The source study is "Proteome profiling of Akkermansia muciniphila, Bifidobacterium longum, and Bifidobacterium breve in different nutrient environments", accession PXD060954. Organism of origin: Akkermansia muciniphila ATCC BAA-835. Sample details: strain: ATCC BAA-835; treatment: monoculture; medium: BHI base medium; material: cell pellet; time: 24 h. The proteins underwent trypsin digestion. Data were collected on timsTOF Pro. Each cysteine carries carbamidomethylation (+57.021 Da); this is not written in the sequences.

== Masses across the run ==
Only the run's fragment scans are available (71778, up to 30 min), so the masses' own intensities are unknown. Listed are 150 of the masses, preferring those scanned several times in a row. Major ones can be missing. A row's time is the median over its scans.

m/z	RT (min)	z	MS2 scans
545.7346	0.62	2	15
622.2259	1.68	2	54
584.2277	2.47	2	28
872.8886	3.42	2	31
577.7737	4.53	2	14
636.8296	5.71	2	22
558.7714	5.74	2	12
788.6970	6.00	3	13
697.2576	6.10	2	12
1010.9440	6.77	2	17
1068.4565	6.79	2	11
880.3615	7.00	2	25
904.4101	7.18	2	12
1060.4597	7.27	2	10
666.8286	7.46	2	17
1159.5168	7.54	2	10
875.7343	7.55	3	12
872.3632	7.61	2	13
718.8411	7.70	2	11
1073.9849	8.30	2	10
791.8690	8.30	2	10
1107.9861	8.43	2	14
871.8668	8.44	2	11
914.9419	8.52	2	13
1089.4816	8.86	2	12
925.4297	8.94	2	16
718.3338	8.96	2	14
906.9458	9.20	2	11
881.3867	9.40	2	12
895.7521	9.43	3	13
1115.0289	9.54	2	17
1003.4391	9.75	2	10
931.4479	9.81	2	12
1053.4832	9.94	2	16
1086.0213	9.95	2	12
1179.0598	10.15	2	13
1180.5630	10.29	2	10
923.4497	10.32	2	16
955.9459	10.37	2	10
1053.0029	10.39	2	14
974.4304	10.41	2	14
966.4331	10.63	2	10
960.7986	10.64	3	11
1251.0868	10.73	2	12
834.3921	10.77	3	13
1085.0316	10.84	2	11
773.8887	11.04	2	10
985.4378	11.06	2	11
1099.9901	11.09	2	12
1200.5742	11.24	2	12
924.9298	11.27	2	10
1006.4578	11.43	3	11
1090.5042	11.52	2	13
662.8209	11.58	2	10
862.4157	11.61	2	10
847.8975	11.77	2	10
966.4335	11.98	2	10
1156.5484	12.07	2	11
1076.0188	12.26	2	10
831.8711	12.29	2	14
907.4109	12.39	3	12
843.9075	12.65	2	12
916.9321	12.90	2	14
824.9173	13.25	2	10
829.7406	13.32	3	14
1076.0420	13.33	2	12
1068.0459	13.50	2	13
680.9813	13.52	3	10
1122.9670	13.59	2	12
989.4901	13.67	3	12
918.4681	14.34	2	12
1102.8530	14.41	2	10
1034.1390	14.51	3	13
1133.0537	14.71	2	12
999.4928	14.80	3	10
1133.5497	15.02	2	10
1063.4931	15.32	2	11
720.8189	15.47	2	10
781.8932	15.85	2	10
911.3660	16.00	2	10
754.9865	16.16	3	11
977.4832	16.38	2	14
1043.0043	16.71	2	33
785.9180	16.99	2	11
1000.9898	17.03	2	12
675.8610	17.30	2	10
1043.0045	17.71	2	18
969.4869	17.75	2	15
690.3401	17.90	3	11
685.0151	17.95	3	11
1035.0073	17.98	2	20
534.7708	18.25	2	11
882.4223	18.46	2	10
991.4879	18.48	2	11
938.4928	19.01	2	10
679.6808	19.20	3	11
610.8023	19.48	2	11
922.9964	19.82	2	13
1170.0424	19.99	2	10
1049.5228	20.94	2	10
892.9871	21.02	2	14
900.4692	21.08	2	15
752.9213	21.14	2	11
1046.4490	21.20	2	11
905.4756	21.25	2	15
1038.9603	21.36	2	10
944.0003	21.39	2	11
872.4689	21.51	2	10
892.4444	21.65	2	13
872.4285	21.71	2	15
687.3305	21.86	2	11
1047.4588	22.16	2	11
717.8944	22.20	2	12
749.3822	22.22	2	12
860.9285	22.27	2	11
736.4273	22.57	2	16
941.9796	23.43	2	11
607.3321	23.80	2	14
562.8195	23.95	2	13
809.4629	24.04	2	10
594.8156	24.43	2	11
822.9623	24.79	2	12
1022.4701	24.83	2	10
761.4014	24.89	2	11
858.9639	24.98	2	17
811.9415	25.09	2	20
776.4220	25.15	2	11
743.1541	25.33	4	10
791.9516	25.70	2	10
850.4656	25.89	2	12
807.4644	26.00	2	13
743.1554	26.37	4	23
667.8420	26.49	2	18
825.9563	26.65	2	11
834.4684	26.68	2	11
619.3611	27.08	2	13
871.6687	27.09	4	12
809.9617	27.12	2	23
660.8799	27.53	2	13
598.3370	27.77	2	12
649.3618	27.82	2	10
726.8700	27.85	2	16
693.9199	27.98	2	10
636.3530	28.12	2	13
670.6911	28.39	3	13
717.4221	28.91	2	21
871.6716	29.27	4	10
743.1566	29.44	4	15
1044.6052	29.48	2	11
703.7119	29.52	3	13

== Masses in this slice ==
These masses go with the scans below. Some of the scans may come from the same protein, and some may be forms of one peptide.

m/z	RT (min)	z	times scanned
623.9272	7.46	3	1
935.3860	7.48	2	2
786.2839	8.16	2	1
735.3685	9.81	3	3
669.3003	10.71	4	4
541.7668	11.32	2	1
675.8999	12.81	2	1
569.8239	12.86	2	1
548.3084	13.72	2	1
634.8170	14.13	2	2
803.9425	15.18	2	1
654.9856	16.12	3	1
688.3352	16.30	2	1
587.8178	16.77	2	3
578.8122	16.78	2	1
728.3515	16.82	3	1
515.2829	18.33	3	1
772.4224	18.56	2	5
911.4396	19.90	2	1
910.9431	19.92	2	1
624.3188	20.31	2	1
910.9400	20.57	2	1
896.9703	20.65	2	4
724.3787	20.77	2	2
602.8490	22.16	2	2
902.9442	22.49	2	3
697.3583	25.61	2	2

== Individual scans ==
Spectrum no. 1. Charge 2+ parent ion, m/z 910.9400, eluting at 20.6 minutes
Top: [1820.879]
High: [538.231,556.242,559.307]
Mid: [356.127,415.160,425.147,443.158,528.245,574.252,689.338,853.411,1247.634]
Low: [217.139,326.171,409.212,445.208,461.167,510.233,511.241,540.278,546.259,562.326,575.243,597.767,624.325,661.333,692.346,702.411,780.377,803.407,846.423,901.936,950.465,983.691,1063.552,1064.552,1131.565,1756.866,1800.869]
Suggested sequence: EPM[+15.9949]SLPSPIYMPIDSK
Match probability: 90%
Not ruled out: none
Protein: Uncharacterized protein (Amuc_0174, B2ULX4)
Peak identities:
326.171	int(PID)
356.127	b3-H2O
443.158	b4-H2O
445.208	int(PM[+15.9949]SL)
461.167	b4
546.259	a5
556.242	b5-H2O
559.307	y5
574.252	b5
624.325	y11++
846.423	y15++
853.411	y7
901.936	precursor-H2O++
950.465	b9-H2O
1063.552	y9
1247.634	y11
1820.879	precursor

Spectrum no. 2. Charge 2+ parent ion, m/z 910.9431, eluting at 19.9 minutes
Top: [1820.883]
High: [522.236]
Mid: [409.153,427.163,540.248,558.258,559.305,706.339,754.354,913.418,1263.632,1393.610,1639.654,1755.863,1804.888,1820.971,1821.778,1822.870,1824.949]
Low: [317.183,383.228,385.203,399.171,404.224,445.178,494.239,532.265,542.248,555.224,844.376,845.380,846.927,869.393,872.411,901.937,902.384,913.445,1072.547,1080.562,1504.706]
Suggested sequence: EPMSLPSPIYM[+15.9949]PIDSK
Match probability: 90%
Not ruled out: none
Protein: Uncharacterized protein (Amuc_0174, B2ULX4)
Peak identities:
385.203	int(SLPS)
427.163	b4-H2O
445.178	b4
540.248	b5-H2O
558.258	b5
559.305	y5
706.339	y6
869.393	y7
901.937	precursor-H2O++
1263.632	y11
1820.883	precursor

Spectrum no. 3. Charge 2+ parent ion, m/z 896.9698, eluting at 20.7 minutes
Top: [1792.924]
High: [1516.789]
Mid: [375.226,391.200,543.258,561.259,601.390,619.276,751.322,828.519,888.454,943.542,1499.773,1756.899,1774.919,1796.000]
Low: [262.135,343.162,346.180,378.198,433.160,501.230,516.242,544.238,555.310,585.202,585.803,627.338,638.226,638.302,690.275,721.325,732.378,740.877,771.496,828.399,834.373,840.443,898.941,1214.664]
Suggested sequence: unidentified

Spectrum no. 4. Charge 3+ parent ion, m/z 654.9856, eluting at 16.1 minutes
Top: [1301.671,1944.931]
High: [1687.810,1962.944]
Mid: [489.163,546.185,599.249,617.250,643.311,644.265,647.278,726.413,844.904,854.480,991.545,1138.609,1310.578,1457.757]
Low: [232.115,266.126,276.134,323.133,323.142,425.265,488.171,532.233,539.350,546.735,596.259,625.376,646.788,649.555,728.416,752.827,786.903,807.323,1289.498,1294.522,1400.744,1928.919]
Suggested sequence: QFDDGVYFHQTSILHR
Match probability: 99%
Not ruled out: none
Protein: Xylose isomerase (Amuc_0018, B2UL76)
Peak identities:
266.126	int(HQ)
276.134	b2
425.265	y3
488.171	b4-H2O
489.163	b4-NH3
546.185	b5-NH3
625.376	y5
644.265	b6-H2O
726.413	y6
786.903	y13++
807.323	b7-H2O
854.480	y7
991.545	y8
1138.609	y9
1301.671	y10
1400.744	y11
1457.757	y12
1687.810	y14
1962.944	precursor

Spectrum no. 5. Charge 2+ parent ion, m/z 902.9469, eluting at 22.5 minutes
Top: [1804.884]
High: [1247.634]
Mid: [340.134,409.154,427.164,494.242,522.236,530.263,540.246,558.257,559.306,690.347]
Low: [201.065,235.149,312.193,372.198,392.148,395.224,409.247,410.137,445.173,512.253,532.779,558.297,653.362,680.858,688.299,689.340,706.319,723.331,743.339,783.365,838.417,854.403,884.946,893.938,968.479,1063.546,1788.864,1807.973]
Relative to scan 1, the neutral mass is about 15.99 Da lighter. Recurring here: that scan's y5, y9 and y11. Moved by the same mass, divided by the ion's charge: that scan's b4 to 445.173, b5 to 558.257, y15++ to 838.417.
Suggested sequence: EPMSLPSPIYMPIDSK
Match probability: 90%
Not ruled out: none
Protein: Uncharacterized protein (Amuc_0174, B2ULX4)
Peak identities:
340.134	b3-H2O
395.224	int(LPSP)
427.164	b4-H2O
445.173	b4
530.263	a5
540.246	b5-H2O
558.257	b5
559.306	y5
680.858	y12++
690.347	y6
838.417	y15++
893.938	precursor-H2O++
1063.546	y9
1247.634	y11
1804.884	precursor

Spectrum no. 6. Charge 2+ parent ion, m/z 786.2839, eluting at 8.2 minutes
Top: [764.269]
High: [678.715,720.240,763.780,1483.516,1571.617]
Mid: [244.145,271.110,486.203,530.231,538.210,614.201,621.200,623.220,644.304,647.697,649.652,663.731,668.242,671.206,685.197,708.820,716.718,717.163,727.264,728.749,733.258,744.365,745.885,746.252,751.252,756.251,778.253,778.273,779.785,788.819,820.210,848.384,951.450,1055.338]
Suggested sequence: no reliable match

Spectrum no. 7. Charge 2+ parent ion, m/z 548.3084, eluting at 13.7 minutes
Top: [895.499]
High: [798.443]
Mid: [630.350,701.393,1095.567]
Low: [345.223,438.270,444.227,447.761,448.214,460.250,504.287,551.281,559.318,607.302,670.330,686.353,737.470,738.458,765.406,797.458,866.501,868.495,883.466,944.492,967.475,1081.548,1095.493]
Suggested sequence: SLPPAAVN[+0.9840]GIR
Match probability: 99%
Not ruled out: none
Protein: Uncharacterized protein (Amuc_0174, B2ULX4)
Peak identities:
345.223	y3
460.250	y4
551.281	int(PPAAVN[+0.9840])
559.318	y5
630.350	y6
701.393	y7
798.443	y8
895.499	y9

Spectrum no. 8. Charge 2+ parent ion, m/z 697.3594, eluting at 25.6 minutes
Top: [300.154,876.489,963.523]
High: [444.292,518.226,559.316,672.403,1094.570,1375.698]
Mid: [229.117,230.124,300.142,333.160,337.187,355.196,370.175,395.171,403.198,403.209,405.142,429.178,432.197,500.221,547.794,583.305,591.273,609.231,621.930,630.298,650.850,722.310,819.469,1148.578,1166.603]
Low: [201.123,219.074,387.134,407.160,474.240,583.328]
Suggested sequence: LDAMSGFLDVLGR
Match probability: 99%
Not ruled out: none
Protein: Xylose isomerase (Amuc_0018, B2UL76)
Peak identities:
201.123	a2
229.117	b2
300.154	b3
405.142	int(DAMS)
444.292	y4
500.221	b5-H2O
518.226	b5
547.794	y10++
559.316	y5
583.305	y11++
672.403	y6
722.310	b7
819.469	y7
876.489	y8
963.523	y9
1094.570	y10
1148.578	y11-NH3

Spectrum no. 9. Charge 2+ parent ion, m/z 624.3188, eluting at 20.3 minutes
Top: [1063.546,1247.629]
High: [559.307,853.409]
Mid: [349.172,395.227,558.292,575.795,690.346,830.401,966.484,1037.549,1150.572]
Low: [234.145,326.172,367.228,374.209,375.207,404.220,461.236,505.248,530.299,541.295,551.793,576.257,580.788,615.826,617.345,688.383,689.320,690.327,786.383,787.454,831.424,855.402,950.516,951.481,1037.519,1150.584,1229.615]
Relative to scan 5, the neutral mass is about 557.26 Da lighter. Shared peaks include scan 5's y5, y6 and y9.
Suggested sequence: PSPIYMPIDSK
Match probability: 99%
Not ruled out: none
Protein: Uncharacterized protein (Amuc_0174, B2ULX4)
Peak identities:
234.145	y2
326.172	int(PID)
349.172	y3
374.209	int(PIY)
395.227	b4
461.236	int(SPIY)
505.248	int(PIYM)
530.299	a5
541.295	y5-H2O
558.292	b5
559.307	y5
575.795	y10++
690.346	y6
786.383	b7
853.409	y7
966.484	y8
1063.546	y9
1150.584	y10
1247.629	precursor

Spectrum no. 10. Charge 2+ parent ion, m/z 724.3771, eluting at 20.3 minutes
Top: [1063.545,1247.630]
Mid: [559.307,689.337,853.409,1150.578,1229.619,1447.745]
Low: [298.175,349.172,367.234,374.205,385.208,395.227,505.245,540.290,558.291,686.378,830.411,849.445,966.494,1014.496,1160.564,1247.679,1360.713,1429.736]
Against scan 9, the neutral mass is about 200.12 Da heavier. The peaks in common include that scan's y3, y5, y7, y8, y9 and y10.
Suggested sequence: SLPSPIYMPIDSK
Match probability: 99%
Not ruled out: none
Protein: Uncharacterized protein (Amuc_0174, B2ULX4)
Peak identities:
298.175	b3
349.172	y3
374.205	int(PIY)
385.208	b4
395.227	int(LPSP)
505.245	int(PIYM)
558.291	int(PSPIY)
559.307	y5
853.409	y7
966.494	y8
1063.545	y9
1150.578	y10
1229.619	y11-H2O
1247.630	y11
1360.713	y12
1447.745	precursor

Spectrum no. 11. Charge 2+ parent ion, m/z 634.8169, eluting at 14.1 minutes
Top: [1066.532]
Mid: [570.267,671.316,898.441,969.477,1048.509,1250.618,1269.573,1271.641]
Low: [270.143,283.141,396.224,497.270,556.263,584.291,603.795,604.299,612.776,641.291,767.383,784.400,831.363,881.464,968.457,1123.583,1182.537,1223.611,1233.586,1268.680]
Suggested sequence: TTPANLTYMTR
Match probability: 99%
Not ruled out: none
Protein: Uncharacterized protein (Amuc_0174, B2ULX4)
Peak identities:
270.143	int(TPA)
283.141	int(PAN)
396.224	int(PANL)
497.270	int(PANLT)
570.267	y4
584.291	y10++
671.316	y5
784.400	y6
898.441	y7
969.477	y8
1066.532	y9

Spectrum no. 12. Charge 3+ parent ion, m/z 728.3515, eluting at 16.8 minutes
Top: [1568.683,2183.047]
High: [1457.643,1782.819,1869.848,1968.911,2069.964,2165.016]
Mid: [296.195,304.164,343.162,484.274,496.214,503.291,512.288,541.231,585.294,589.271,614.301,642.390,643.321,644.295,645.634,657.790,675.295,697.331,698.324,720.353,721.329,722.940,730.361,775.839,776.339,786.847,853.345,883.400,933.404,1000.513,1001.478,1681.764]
Suggested sequence: LTVSTLPASHSWFHADEER
Match probability: 90%
Not ruled out: none
Protein: Xylose isomerase (Amuc_0018, B2UL76)
Peak identities:
296.195	b3-H2O
304.164	y2
484.274	b5-H2O
775.839	y13-H2O++
776.339	y13-NH3++
883.400	y15-NH3++
1568.683	y13
1681.764	y14
1782.819	y15
1869.848	y16
1968.911	y17
2069.964	y18
2183.047	precursor

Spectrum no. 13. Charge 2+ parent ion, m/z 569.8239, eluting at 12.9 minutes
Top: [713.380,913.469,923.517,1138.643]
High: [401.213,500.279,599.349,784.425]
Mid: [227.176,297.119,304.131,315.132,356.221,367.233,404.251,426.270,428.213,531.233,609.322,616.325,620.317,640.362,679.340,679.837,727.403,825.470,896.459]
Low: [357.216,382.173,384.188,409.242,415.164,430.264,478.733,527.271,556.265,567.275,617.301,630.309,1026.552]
Suggested sequence: SKPLPPDLGSK
Match probability: 60%
Not ruled out: none
Protein: Uncharacterized protein (Amuc_0174, B2ULX4), if the peptide is right
Peak identities:
404.251	y4
409.242	b4-NH3
426.270	b4
567.275	int(PPDLGS)
616.325	y6
713.380	y7
923.517	y9
1138.643	precursor

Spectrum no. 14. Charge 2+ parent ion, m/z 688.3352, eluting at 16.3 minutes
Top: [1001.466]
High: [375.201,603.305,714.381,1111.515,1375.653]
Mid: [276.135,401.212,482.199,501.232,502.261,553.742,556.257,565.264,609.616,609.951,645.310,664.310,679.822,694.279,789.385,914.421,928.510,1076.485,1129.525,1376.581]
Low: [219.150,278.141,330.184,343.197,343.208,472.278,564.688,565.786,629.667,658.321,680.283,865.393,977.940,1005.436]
Suggested sequence: VFQPDWTTPER
Match probability: 99%
Not ruled out: none
Protein: Xylose isomerase (Amuc_0018, B2UL76)
Peak identities:
219.150	a2
276.135	int(FQ)
375.201	b3
401.212	y3
501.232	y8++
502.261	y4
556.257	y9-H2O++
565.264	y9++
603.305	y5
679.822	precursor-NH3++
789.385	y6
1001.466	y8
1111.515	y9-H2O
1129.525	y9
1375.653	precursor

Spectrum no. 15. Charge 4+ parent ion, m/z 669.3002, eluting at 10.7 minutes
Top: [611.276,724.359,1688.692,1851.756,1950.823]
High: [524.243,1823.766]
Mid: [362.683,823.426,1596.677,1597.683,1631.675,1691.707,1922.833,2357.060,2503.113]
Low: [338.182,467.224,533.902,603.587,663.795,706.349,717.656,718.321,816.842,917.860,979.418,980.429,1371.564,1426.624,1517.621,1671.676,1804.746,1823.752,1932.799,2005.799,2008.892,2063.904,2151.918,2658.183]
Suggested sequence: GNFASTHQHPHEQCGYVISGEYR
Match probability: 99%
Not ruled out: none
Protein: Cupin 2 conserved barrel domain protein (Amuc_0833, B2UQD1)
Peak identities:
338.182	y2
362.683	y6++
467.224	y3
524.243	y4
611.276	y5
706.349	y6-H2O
717.656	b19+++
724.359	y6
823.426	y7
917.860	b16-NH3++
980.429	b9
1631.675	b14
1671.676	b15-NH3
1688.692	b15
1823.766	a16
1851.756	b16
1922.833	a17
1932.799	b17-H2O
1950.823	b17
2063.904	b18
2503.113	y21

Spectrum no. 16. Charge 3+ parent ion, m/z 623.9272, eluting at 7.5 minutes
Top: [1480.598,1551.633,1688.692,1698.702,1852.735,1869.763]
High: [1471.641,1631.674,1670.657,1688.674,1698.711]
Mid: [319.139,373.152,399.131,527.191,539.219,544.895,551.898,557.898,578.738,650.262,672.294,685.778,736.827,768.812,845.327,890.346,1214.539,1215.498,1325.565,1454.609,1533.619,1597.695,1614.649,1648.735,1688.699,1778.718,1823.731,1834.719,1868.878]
Against scan 15, the neutral mass is about 804.41 Da lighter. Shared peaks include that scan's b14 and b15. Moved by the same mass: that scan's y21 to 1698.711 (y14 here).
Suggested sequence: GNFASTHQHPHEQCGY
Match probability: 99%
Not ruled out: none
Protein: Cupin 2 conserved barrel domain protein (Amuc_0833, B2UQD1)
Peak identities:
319.139	b3
373.152	b4-NH3
399.131	y3
527.191	y4
672.294	b12++
890.346	y7
1214.539	b11
1325.565	b12-H2O
1454.609	b13-NH3
1471.641	b13
1480.598	y12
1533.619	y13-H2O
1551.633	y13
1614.649	b14-NH3
1631.674	b14
1688.699	b15
1698.711	y14
1869.763	precursor

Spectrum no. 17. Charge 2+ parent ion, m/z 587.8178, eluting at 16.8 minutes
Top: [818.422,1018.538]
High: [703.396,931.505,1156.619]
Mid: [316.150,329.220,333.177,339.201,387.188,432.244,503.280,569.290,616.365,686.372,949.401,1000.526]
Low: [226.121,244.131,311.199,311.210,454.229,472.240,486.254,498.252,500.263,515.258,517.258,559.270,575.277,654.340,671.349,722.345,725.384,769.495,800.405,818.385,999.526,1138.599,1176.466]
Suggested sequence: GVSLDSLAVGEK
Match probability: 99%
Not ruled out: none
Protein: Cupin 2 conserved barrel domain protein (Amuc_0833, B2UQD1)
Peak identities:
244.131	b3
316.150	y3-NH3
333.177	y3
339.201	b4-H2O
387.188	int(DSLA)
432.244	y4
454.229	b5-H2O
472.240	b5
486.254	y5-NH3
503.280	y5
559.270	b6
616.365	y6
654.340	b7-H2O
686.372	y7-NH3
703.396	y7
725.384	b8-H2O
800.405	y8-H2O
818.422	y8
931.505	y9
1000.526	y10-H2O
1018.538	y10

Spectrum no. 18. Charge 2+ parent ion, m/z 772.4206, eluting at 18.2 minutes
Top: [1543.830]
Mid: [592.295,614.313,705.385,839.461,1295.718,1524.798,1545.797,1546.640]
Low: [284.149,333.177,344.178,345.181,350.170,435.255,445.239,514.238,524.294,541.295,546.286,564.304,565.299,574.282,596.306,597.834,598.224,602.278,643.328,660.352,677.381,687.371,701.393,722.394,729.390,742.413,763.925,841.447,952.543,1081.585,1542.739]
Suggested sequence: TFTLELPKPPSGEK
Match probability: 99%
Not ruled out: none
Protein: Uncharacterized protein (Amuc_0174, B2ULX4)
Peak identities:
333.177	y3
350.170	b3
445.239	b4-H2O
541.295	y10++
564.304	a5
574.282	b5-H2O
592.295	b5
596.306	y6-H2O
597.834	y11++
614.313	y6
677.381	a6
687.371	b6-H2O
705.385	b6
742.413	y7
839.461	y8
952.543	y9
1081.585	y10
1295.718	y12
1543.830	precursor

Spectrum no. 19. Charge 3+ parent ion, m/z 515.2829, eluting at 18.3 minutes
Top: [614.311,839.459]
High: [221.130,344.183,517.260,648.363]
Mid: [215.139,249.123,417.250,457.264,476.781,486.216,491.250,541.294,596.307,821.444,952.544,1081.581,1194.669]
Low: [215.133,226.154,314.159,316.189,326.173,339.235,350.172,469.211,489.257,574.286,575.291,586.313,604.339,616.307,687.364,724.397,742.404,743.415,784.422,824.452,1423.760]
The same neutral mass as scan 18, in a different charge state and at about the same time. Shared peaks include scan 18's b3, y6, y7, y8, y9, y10 and y10++.
Suggested sequence: TFTLELPKPPSGEK
Match probability: 99%
Not ruled out: none
Protein: Uncharacterized protein (Amuc_0174, B2ULX4)
Peak identities:
215.139	int(TL)
221.130	a2
226.154	int(PK)
249.123	b2
326.173	int(TLE-H2O)
339.235	int(LPK)
344.183	int(TLE)
350.172	b3
457.264	int(TLEL)
476.781	y9++
491.250	int(FTLE)
517.260	y5
541.294	y10++
574.286	b5-H2O
596.307	y6-H2O
614.311	y6
648.363	y12++
687.364	b6-H2O
724.397	y7-H2O
742.404	y7
784.422	b7-H2O
821.444	y8-H2O
839.459	y8
952.544	y9
1081.581	y10
1194.669	y11

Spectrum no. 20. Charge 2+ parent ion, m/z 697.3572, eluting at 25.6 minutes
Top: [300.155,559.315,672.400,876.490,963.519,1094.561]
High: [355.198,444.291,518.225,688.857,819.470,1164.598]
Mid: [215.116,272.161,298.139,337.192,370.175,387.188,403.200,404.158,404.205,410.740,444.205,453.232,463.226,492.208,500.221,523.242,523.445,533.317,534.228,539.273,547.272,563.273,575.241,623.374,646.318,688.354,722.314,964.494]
Same precursor as scan 8 and at about the same time. Recurring here: that scan's b7, y4, y5, y6, y7, y8, y9 and y10.
Suggested sequence: LDAMSGFLDVLGR
Match probability: 99%
Not ruled out: none
Protein: Xylose isomerase (Amuc_0018, B2UL76)
Peak identities:
272.161	a3
300.155	b3
444.291	y4
518.225	b5
539.273	y10-NH3++
559.315	y5
575.241	b6
672.400	y6
688.354	precursor-H2O++
722.314	b7
819.470	y7
876.490	y8
963.519	y9
1094.561	y10

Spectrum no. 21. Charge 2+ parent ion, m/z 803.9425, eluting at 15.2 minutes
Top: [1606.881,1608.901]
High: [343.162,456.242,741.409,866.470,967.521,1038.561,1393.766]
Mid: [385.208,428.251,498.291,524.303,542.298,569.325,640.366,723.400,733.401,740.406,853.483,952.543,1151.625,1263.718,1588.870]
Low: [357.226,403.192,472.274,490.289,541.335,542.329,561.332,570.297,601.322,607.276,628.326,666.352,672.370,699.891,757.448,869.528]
Suggested sequence: AAAELLATPHAAETLK
Match probability: 99%
Not ruled out: none
Protein: Xylose isomerase (Amuc_0018, B2UL76)
Peak identities:
343.162	b4
385.208	int(AAEL)
428.251	a5
456.242	b5
472.274	y4-H2O
490.289	y4
541.335	a6
561.332	y5
569.325	b6
640.366	b7
723.400	b8-H2O
741.409	b8
866.470	y8
967.521	y9
1038.561	y10
1151.625	y11
1393.766	y13
1606.881	precursor

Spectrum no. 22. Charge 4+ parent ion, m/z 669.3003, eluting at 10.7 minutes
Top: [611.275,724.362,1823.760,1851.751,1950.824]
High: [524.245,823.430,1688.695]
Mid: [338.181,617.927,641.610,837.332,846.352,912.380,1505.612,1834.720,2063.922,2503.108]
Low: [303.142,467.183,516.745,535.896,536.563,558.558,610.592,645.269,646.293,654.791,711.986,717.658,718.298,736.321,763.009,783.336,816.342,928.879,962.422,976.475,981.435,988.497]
Same precursor as scan 15 and at about the same time. Shared peaks include scan 15's b18, b19+++, y2, y4, y5, y6, y7 and y21.
Suggested sequence: GNFASTHQHPHEQCGYVISGEYR
Match probability: 90%
Not ruled out: none
Protein: Cupin 2 conserved barrel domain protein (Amuc_0833, B2UQD1)
Peak identities:
338.181	y2
524.245	y4
611.275	y5
617.927	b16+++
717.658	b19+++
724.362	y6
736.321	b13++
816.342	b14++
823.430	y7
962.422	b9-H2O
1688.695	b15
1823.760	a16
1834.720	b16-NH3
1851.751	b16
1950.824	b17
2063.922	b18
2503.108	y21

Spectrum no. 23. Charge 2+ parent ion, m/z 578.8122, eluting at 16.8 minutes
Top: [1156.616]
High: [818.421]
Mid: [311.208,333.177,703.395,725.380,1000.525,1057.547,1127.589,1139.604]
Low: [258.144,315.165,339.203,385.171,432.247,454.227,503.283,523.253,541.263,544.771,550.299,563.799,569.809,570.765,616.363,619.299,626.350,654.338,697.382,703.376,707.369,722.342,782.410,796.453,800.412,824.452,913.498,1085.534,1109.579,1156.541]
Suggested sequence: GVS[-18.0106]LDSLAVGEK
Match probability: 40%
Not ruled out: GVSLD[-18.0106]SLAVGEK (prob. 35%)
Protein: Cupin 2 conserved barrel domain protein (Amuc_0833, B2UQD1), if the peptide is right
Peak identities, taking the likeliest candidate:
258.144	y2-H2O
311.208	a4
315.165	y3-H2O
333.177	y3
339.203	b4
385.171	int(S[-18.0106]LDS)
432.247	y4
454.227	b5
503.283	y5
523.253	b6-H2O
541.263	b6
550.299	y11++
569.809	precursor-H2O++
616.363	y6
626.350	a7
654.338	b7
697.382	a8
703.395	y7
707.369	b8-H2O
725.380	b8
796.453	a9
800.412	y8-H2O
818.421	y8
824.452	b9
913.498	y9-H2O
1000.525	y10
1156.616	precursor

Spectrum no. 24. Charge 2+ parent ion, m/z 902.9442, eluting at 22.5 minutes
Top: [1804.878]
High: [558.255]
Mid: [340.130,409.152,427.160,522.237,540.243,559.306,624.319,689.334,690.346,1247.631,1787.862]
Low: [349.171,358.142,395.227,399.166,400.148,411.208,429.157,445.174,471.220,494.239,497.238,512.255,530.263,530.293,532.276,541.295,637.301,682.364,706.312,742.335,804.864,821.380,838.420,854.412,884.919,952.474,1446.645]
Same precursor as scan 5 and at about the same time. The peaks in common include scan 5's b4, b5, y5, y6, y11 and y15++.
Suggested sequence: EPMSLPSPIYMPIDSK
Match probability: 99%
Not ruled out: none
Protein: Uncharacterized protein (Amuc_0174, B2ULX4)
Peak identities:
340.130	b3-H2O
349.171	y3
358.142	b3
395.227	int(LPSP)
427.160	b4-H2O
445.174	b4
530.263	a5
532.276	y9++
540.243	b5-H2O
541.295	y5-H2O
558.255	b5
559.306	y5
624.319	y11++
637.301	b6-H2O
689.334	int(PSPIYM)
690.346	y6
742.335	b7
821.380	b8-H2O
838.420	y15++
952.474	b9
1247.631	y11
1804.878	precursor

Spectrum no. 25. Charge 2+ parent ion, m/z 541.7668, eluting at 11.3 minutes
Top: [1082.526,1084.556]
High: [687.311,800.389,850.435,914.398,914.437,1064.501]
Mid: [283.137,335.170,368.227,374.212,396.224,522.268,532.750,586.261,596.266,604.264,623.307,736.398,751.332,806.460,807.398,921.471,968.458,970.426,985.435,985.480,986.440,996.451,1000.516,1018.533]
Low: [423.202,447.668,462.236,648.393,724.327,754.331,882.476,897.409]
Suggested sequence: PANLTYM[+15.9949]TR
Match probability: 99%
Not ruled out: none
Protein: Uncharacterized protein (Amuc_0174, B2ULX4)
Peak identities:
283.137	b3
368.227	a4
396.224	b4
423.202	y3
522.268	y4-CH4SO
586.261	y4
687.311	y5
736.398	y6-CH4SO
800.389	y6
850.435	y7-CH4SO
897.409	y7-NH3
914.437	y7
921.471	y8-CH4SO
968.458	y8-NH3
985.480	y8
1082.526	precursor

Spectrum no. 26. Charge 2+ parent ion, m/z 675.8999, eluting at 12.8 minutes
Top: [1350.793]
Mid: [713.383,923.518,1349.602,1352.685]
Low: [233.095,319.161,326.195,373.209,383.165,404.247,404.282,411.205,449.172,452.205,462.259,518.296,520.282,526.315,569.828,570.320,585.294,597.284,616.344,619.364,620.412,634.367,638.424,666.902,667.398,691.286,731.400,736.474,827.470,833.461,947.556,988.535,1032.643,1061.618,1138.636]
Suggested sequence: LVSKPLPPDLGSK
Match probability: 99%
Not ruled out: none
Protein: Uncharacterized protein (Amuc_0174, B2ULX4)
Peak identities:
404.247	y4
462.259	y9++
526.315	y10++
569.828	y11++
619.364	y12++
620.412	b6-H2O
638.424	b6
666.902	precursor-H2O++
667.398	precursor-NH3++
713.383	y7
923.518	y9
947.556	b9
1138.636	y11
1350.793	precursor

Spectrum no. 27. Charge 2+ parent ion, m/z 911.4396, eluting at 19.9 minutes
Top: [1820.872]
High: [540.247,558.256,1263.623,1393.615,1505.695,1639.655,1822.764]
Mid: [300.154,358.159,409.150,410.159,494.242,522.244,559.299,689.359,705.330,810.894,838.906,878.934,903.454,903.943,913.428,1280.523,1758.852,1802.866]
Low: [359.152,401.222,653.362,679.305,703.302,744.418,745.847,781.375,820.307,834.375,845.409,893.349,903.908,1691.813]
Suggested sequence: EPMSLPSPIYM[+15.9949]PIDSK picked at isotope +1
Match probability: 40%
Not ruled out: none
Protein: Uncharacterized protein (Amuc_0174, B2ULX4), if the peptide is right
Peak identities:
540.247	b5-H2O
558.256	b5
559.299	y5
1263.623	y11
1691.813	y15
1820.872	precursor

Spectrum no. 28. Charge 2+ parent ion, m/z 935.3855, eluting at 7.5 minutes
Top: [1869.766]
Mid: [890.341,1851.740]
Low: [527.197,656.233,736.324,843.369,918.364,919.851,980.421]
Suggested sequence: GNFASTHQHPHEQCGY
Match probability: 90%
Not ruled out: none
Protein: Cupin 2 conserved barrel domain protein (Amuc_0833, B2UQD1)
Peak identities:
527.197	y4
656.233	y5
736.324	b13++
843.369	b8
890.341	y7
980.421	b9
1869.766	precursor

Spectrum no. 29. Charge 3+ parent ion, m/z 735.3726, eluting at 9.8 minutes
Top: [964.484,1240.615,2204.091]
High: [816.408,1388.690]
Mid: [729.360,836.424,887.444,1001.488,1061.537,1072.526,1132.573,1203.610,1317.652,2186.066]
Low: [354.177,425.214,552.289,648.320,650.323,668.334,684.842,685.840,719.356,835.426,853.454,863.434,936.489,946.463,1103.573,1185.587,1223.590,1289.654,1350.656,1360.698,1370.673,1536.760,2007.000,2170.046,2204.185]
Suggested sequence: TPSRPEPAQPAANAPAADTVDK
Match probability: 90%
Not ruled out: none
Protein: Uncharacterized protein (Amuc_0174, B2ULX4)
Peak identities:
354.177	int(PAAN)
425.214	b4-NH3
648.320	y6
650.323	b6-H2O
668.334	b6
684.842	y14++
685.840	b14-H2O++
719.356	y7
729.360	precursor-H2O+++
816.408	y8
836.424	b8
887.444	y9
936.489	a9
964.484	b9
1001.488	y10
1061.537	b10
1072.526	y11
1132.573	b11
1203.610	b12
1223.590	y13-NH3
1240.615	y13
1289.654	a13
1317.652	b13
1350.656	y14-H2O
1360.698	a14
1370.673	b14-H2O
1388.690	b14
1536.760	y16
2204.091	precursor

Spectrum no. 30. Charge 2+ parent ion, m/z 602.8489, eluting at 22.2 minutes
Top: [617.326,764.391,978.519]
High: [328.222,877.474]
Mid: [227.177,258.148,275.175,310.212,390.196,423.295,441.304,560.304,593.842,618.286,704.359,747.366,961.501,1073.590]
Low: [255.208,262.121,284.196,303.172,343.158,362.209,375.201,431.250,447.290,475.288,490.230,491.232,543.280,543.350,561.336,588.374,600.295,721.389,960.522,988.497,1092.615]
Suggested sequence: IITLFGGLDQK
Match probability: 99%
Not ruled out: none
Protein: Uncharacterized protein (Amuc_0174, B2ULX4)
Peak identities:
227.177	b2
258.148	y2-NH3
275.175	y2
310.212	b3-H2O
328.222	b3
343.158	int(GGLD)
362.209	int(TLF)
375.201	int(LFGG)
390.196	y3
423.295	b4-H2O
441.304	b4
475.288	int(ITLF)
543.280	y5-NH3
560.304	y5
588.374	b5
593.842	precursor-H2O++
600.295	y6-NH3
617.326	y6
747.366	y7-NH3
764.391	y7
877.474	y8
960.522	y9-H2O
961.501	y9-NH3
978.519	y9
1073.590	y10-H2O

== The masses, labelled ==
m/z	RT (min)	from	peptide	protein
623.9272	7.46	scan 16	GNFASTHQHPHEQCGY	Cupin 2 conserved barrel domain protein (B2UQD1)
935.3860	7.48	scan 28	GNFASTHQHPHEQCGY	Cupin 2 conserved barrel domain protein (B2UQD1)
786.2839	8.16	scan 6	unassigned	-
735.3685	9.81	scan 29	TPSRPEPAQPAANAPAADTVDK	Uncharacterized protein (B2ULX4)
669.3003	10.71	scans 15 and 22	GNFASTHQHPHEQCGYVISGEYR	Cupin 2 conserved barrel domain protein (B2UQD1)
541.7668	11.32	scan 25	PANLTYM[+15.9949]TR	Uncharacterized protein (B2ULX4)
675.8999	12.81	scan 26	LVSKPLPPDLGSK	Uncharacterized protein (B2ULX4)
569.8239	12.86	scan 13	SKPLPPDLGSK (uncertain)	Uncharacterized protein (B2ULX4), if the peptide is right
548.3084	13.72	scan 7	SLPPAAVN[+0.9840]GIR	Uncharacterized protein (B2ULX4)
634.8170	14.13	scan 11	TTPANLTYMTR	Uncharacterized protein (B2ULX4)
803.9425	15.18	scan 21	AAAELLATPHAAETLK	Xylose isomerase (B2UL76)
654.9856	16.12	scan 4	QFDDGVYFHQTSILHR	Xylose isomerase (B2UL76)
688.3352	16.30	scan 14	VFQPDWTTPER	Xylose isomerase (B2UL76)
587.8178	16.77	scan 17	GVSLDSLAVGEK	Cupin 2 conserved barrel domain protein (B2UQD1)
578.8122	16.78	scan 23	GVS[-18.0106]LDSLAVGEK (only a guess)	Cupin 2 conserved barrel domain protein (B2UQD1), if the peptide is right
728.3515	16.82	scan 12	LTVSTLPASHSWFHADEER	Xylose isomerase (B2UL76)
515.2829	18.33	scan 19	TFTLELPKPPSGEK	Uncharacterized protein (B2ULX4)
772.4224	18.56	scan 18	TFTLELPKPPSGEK	Uncharacterized protein (B2ULX4)
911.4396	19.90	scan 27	EPMSLPSPIYM[+15.9949]PIDSK picked at isotope +1 (only a guess)	Uncharacterized protein (B2ULX4), if the peptide is right
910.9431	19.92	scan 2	EPMSLPSPIYM[+15.9949]PIDSK	Uncharacterized protein (B2ULX4)
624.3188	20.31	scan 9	PSPIYMPIDSK	Uncharacterized protein (B2ULX4)
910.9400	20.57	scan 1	EPM[+15.9949]SLPSPIYMPIDSK	Uncharacterized protein (B2ULX4)
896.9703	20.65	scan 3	unassigned	-
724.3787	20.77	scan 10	SLPSPIYMPIDSK	Uncharacterized protein (B2ULX4)
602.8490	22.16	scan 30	IITLFGGLDQK	Uncharacterized protein (B2ULX4)
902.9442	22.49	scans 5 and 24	EPMSLPSPIYMPIDSK	Uncharacterized protein (B2ULX4)
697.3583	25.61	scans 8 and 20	LDAMSGFLDVLGR	Xylose isomerase (B2UL76)

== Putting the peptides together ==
- Scans 1, 2, 5, 7, 9, 10, 11, 18, 19, 24, 25, 26, 29 and 30: 10 peptides of Uncharacterized protein (Amuc_0174, B2ULX4). These scans cover residues 40-72, 77-92, 115-125, 132-144, 181-194 and 219-229 of its 285 residues. Scans 13 and 27 may belong here too.
- Scans 4, 8, 12, 14, 20 and 21: 5 peptides of Xylose isomerase (Amuc_0018, B2UL76). These scans cover residues 54-69, 99-109, 131-149, 154-166 and 265-280 of its 380 residues.
- Scans 15, 16, 17, 22 and 28: 3 peptides of Cupin 2 conserved barrel domain protein (Amuc_0833, B2UQD1). These scans cover residues 23-34 and 45-67 of its 117 residues. Scan 23 may belong here too.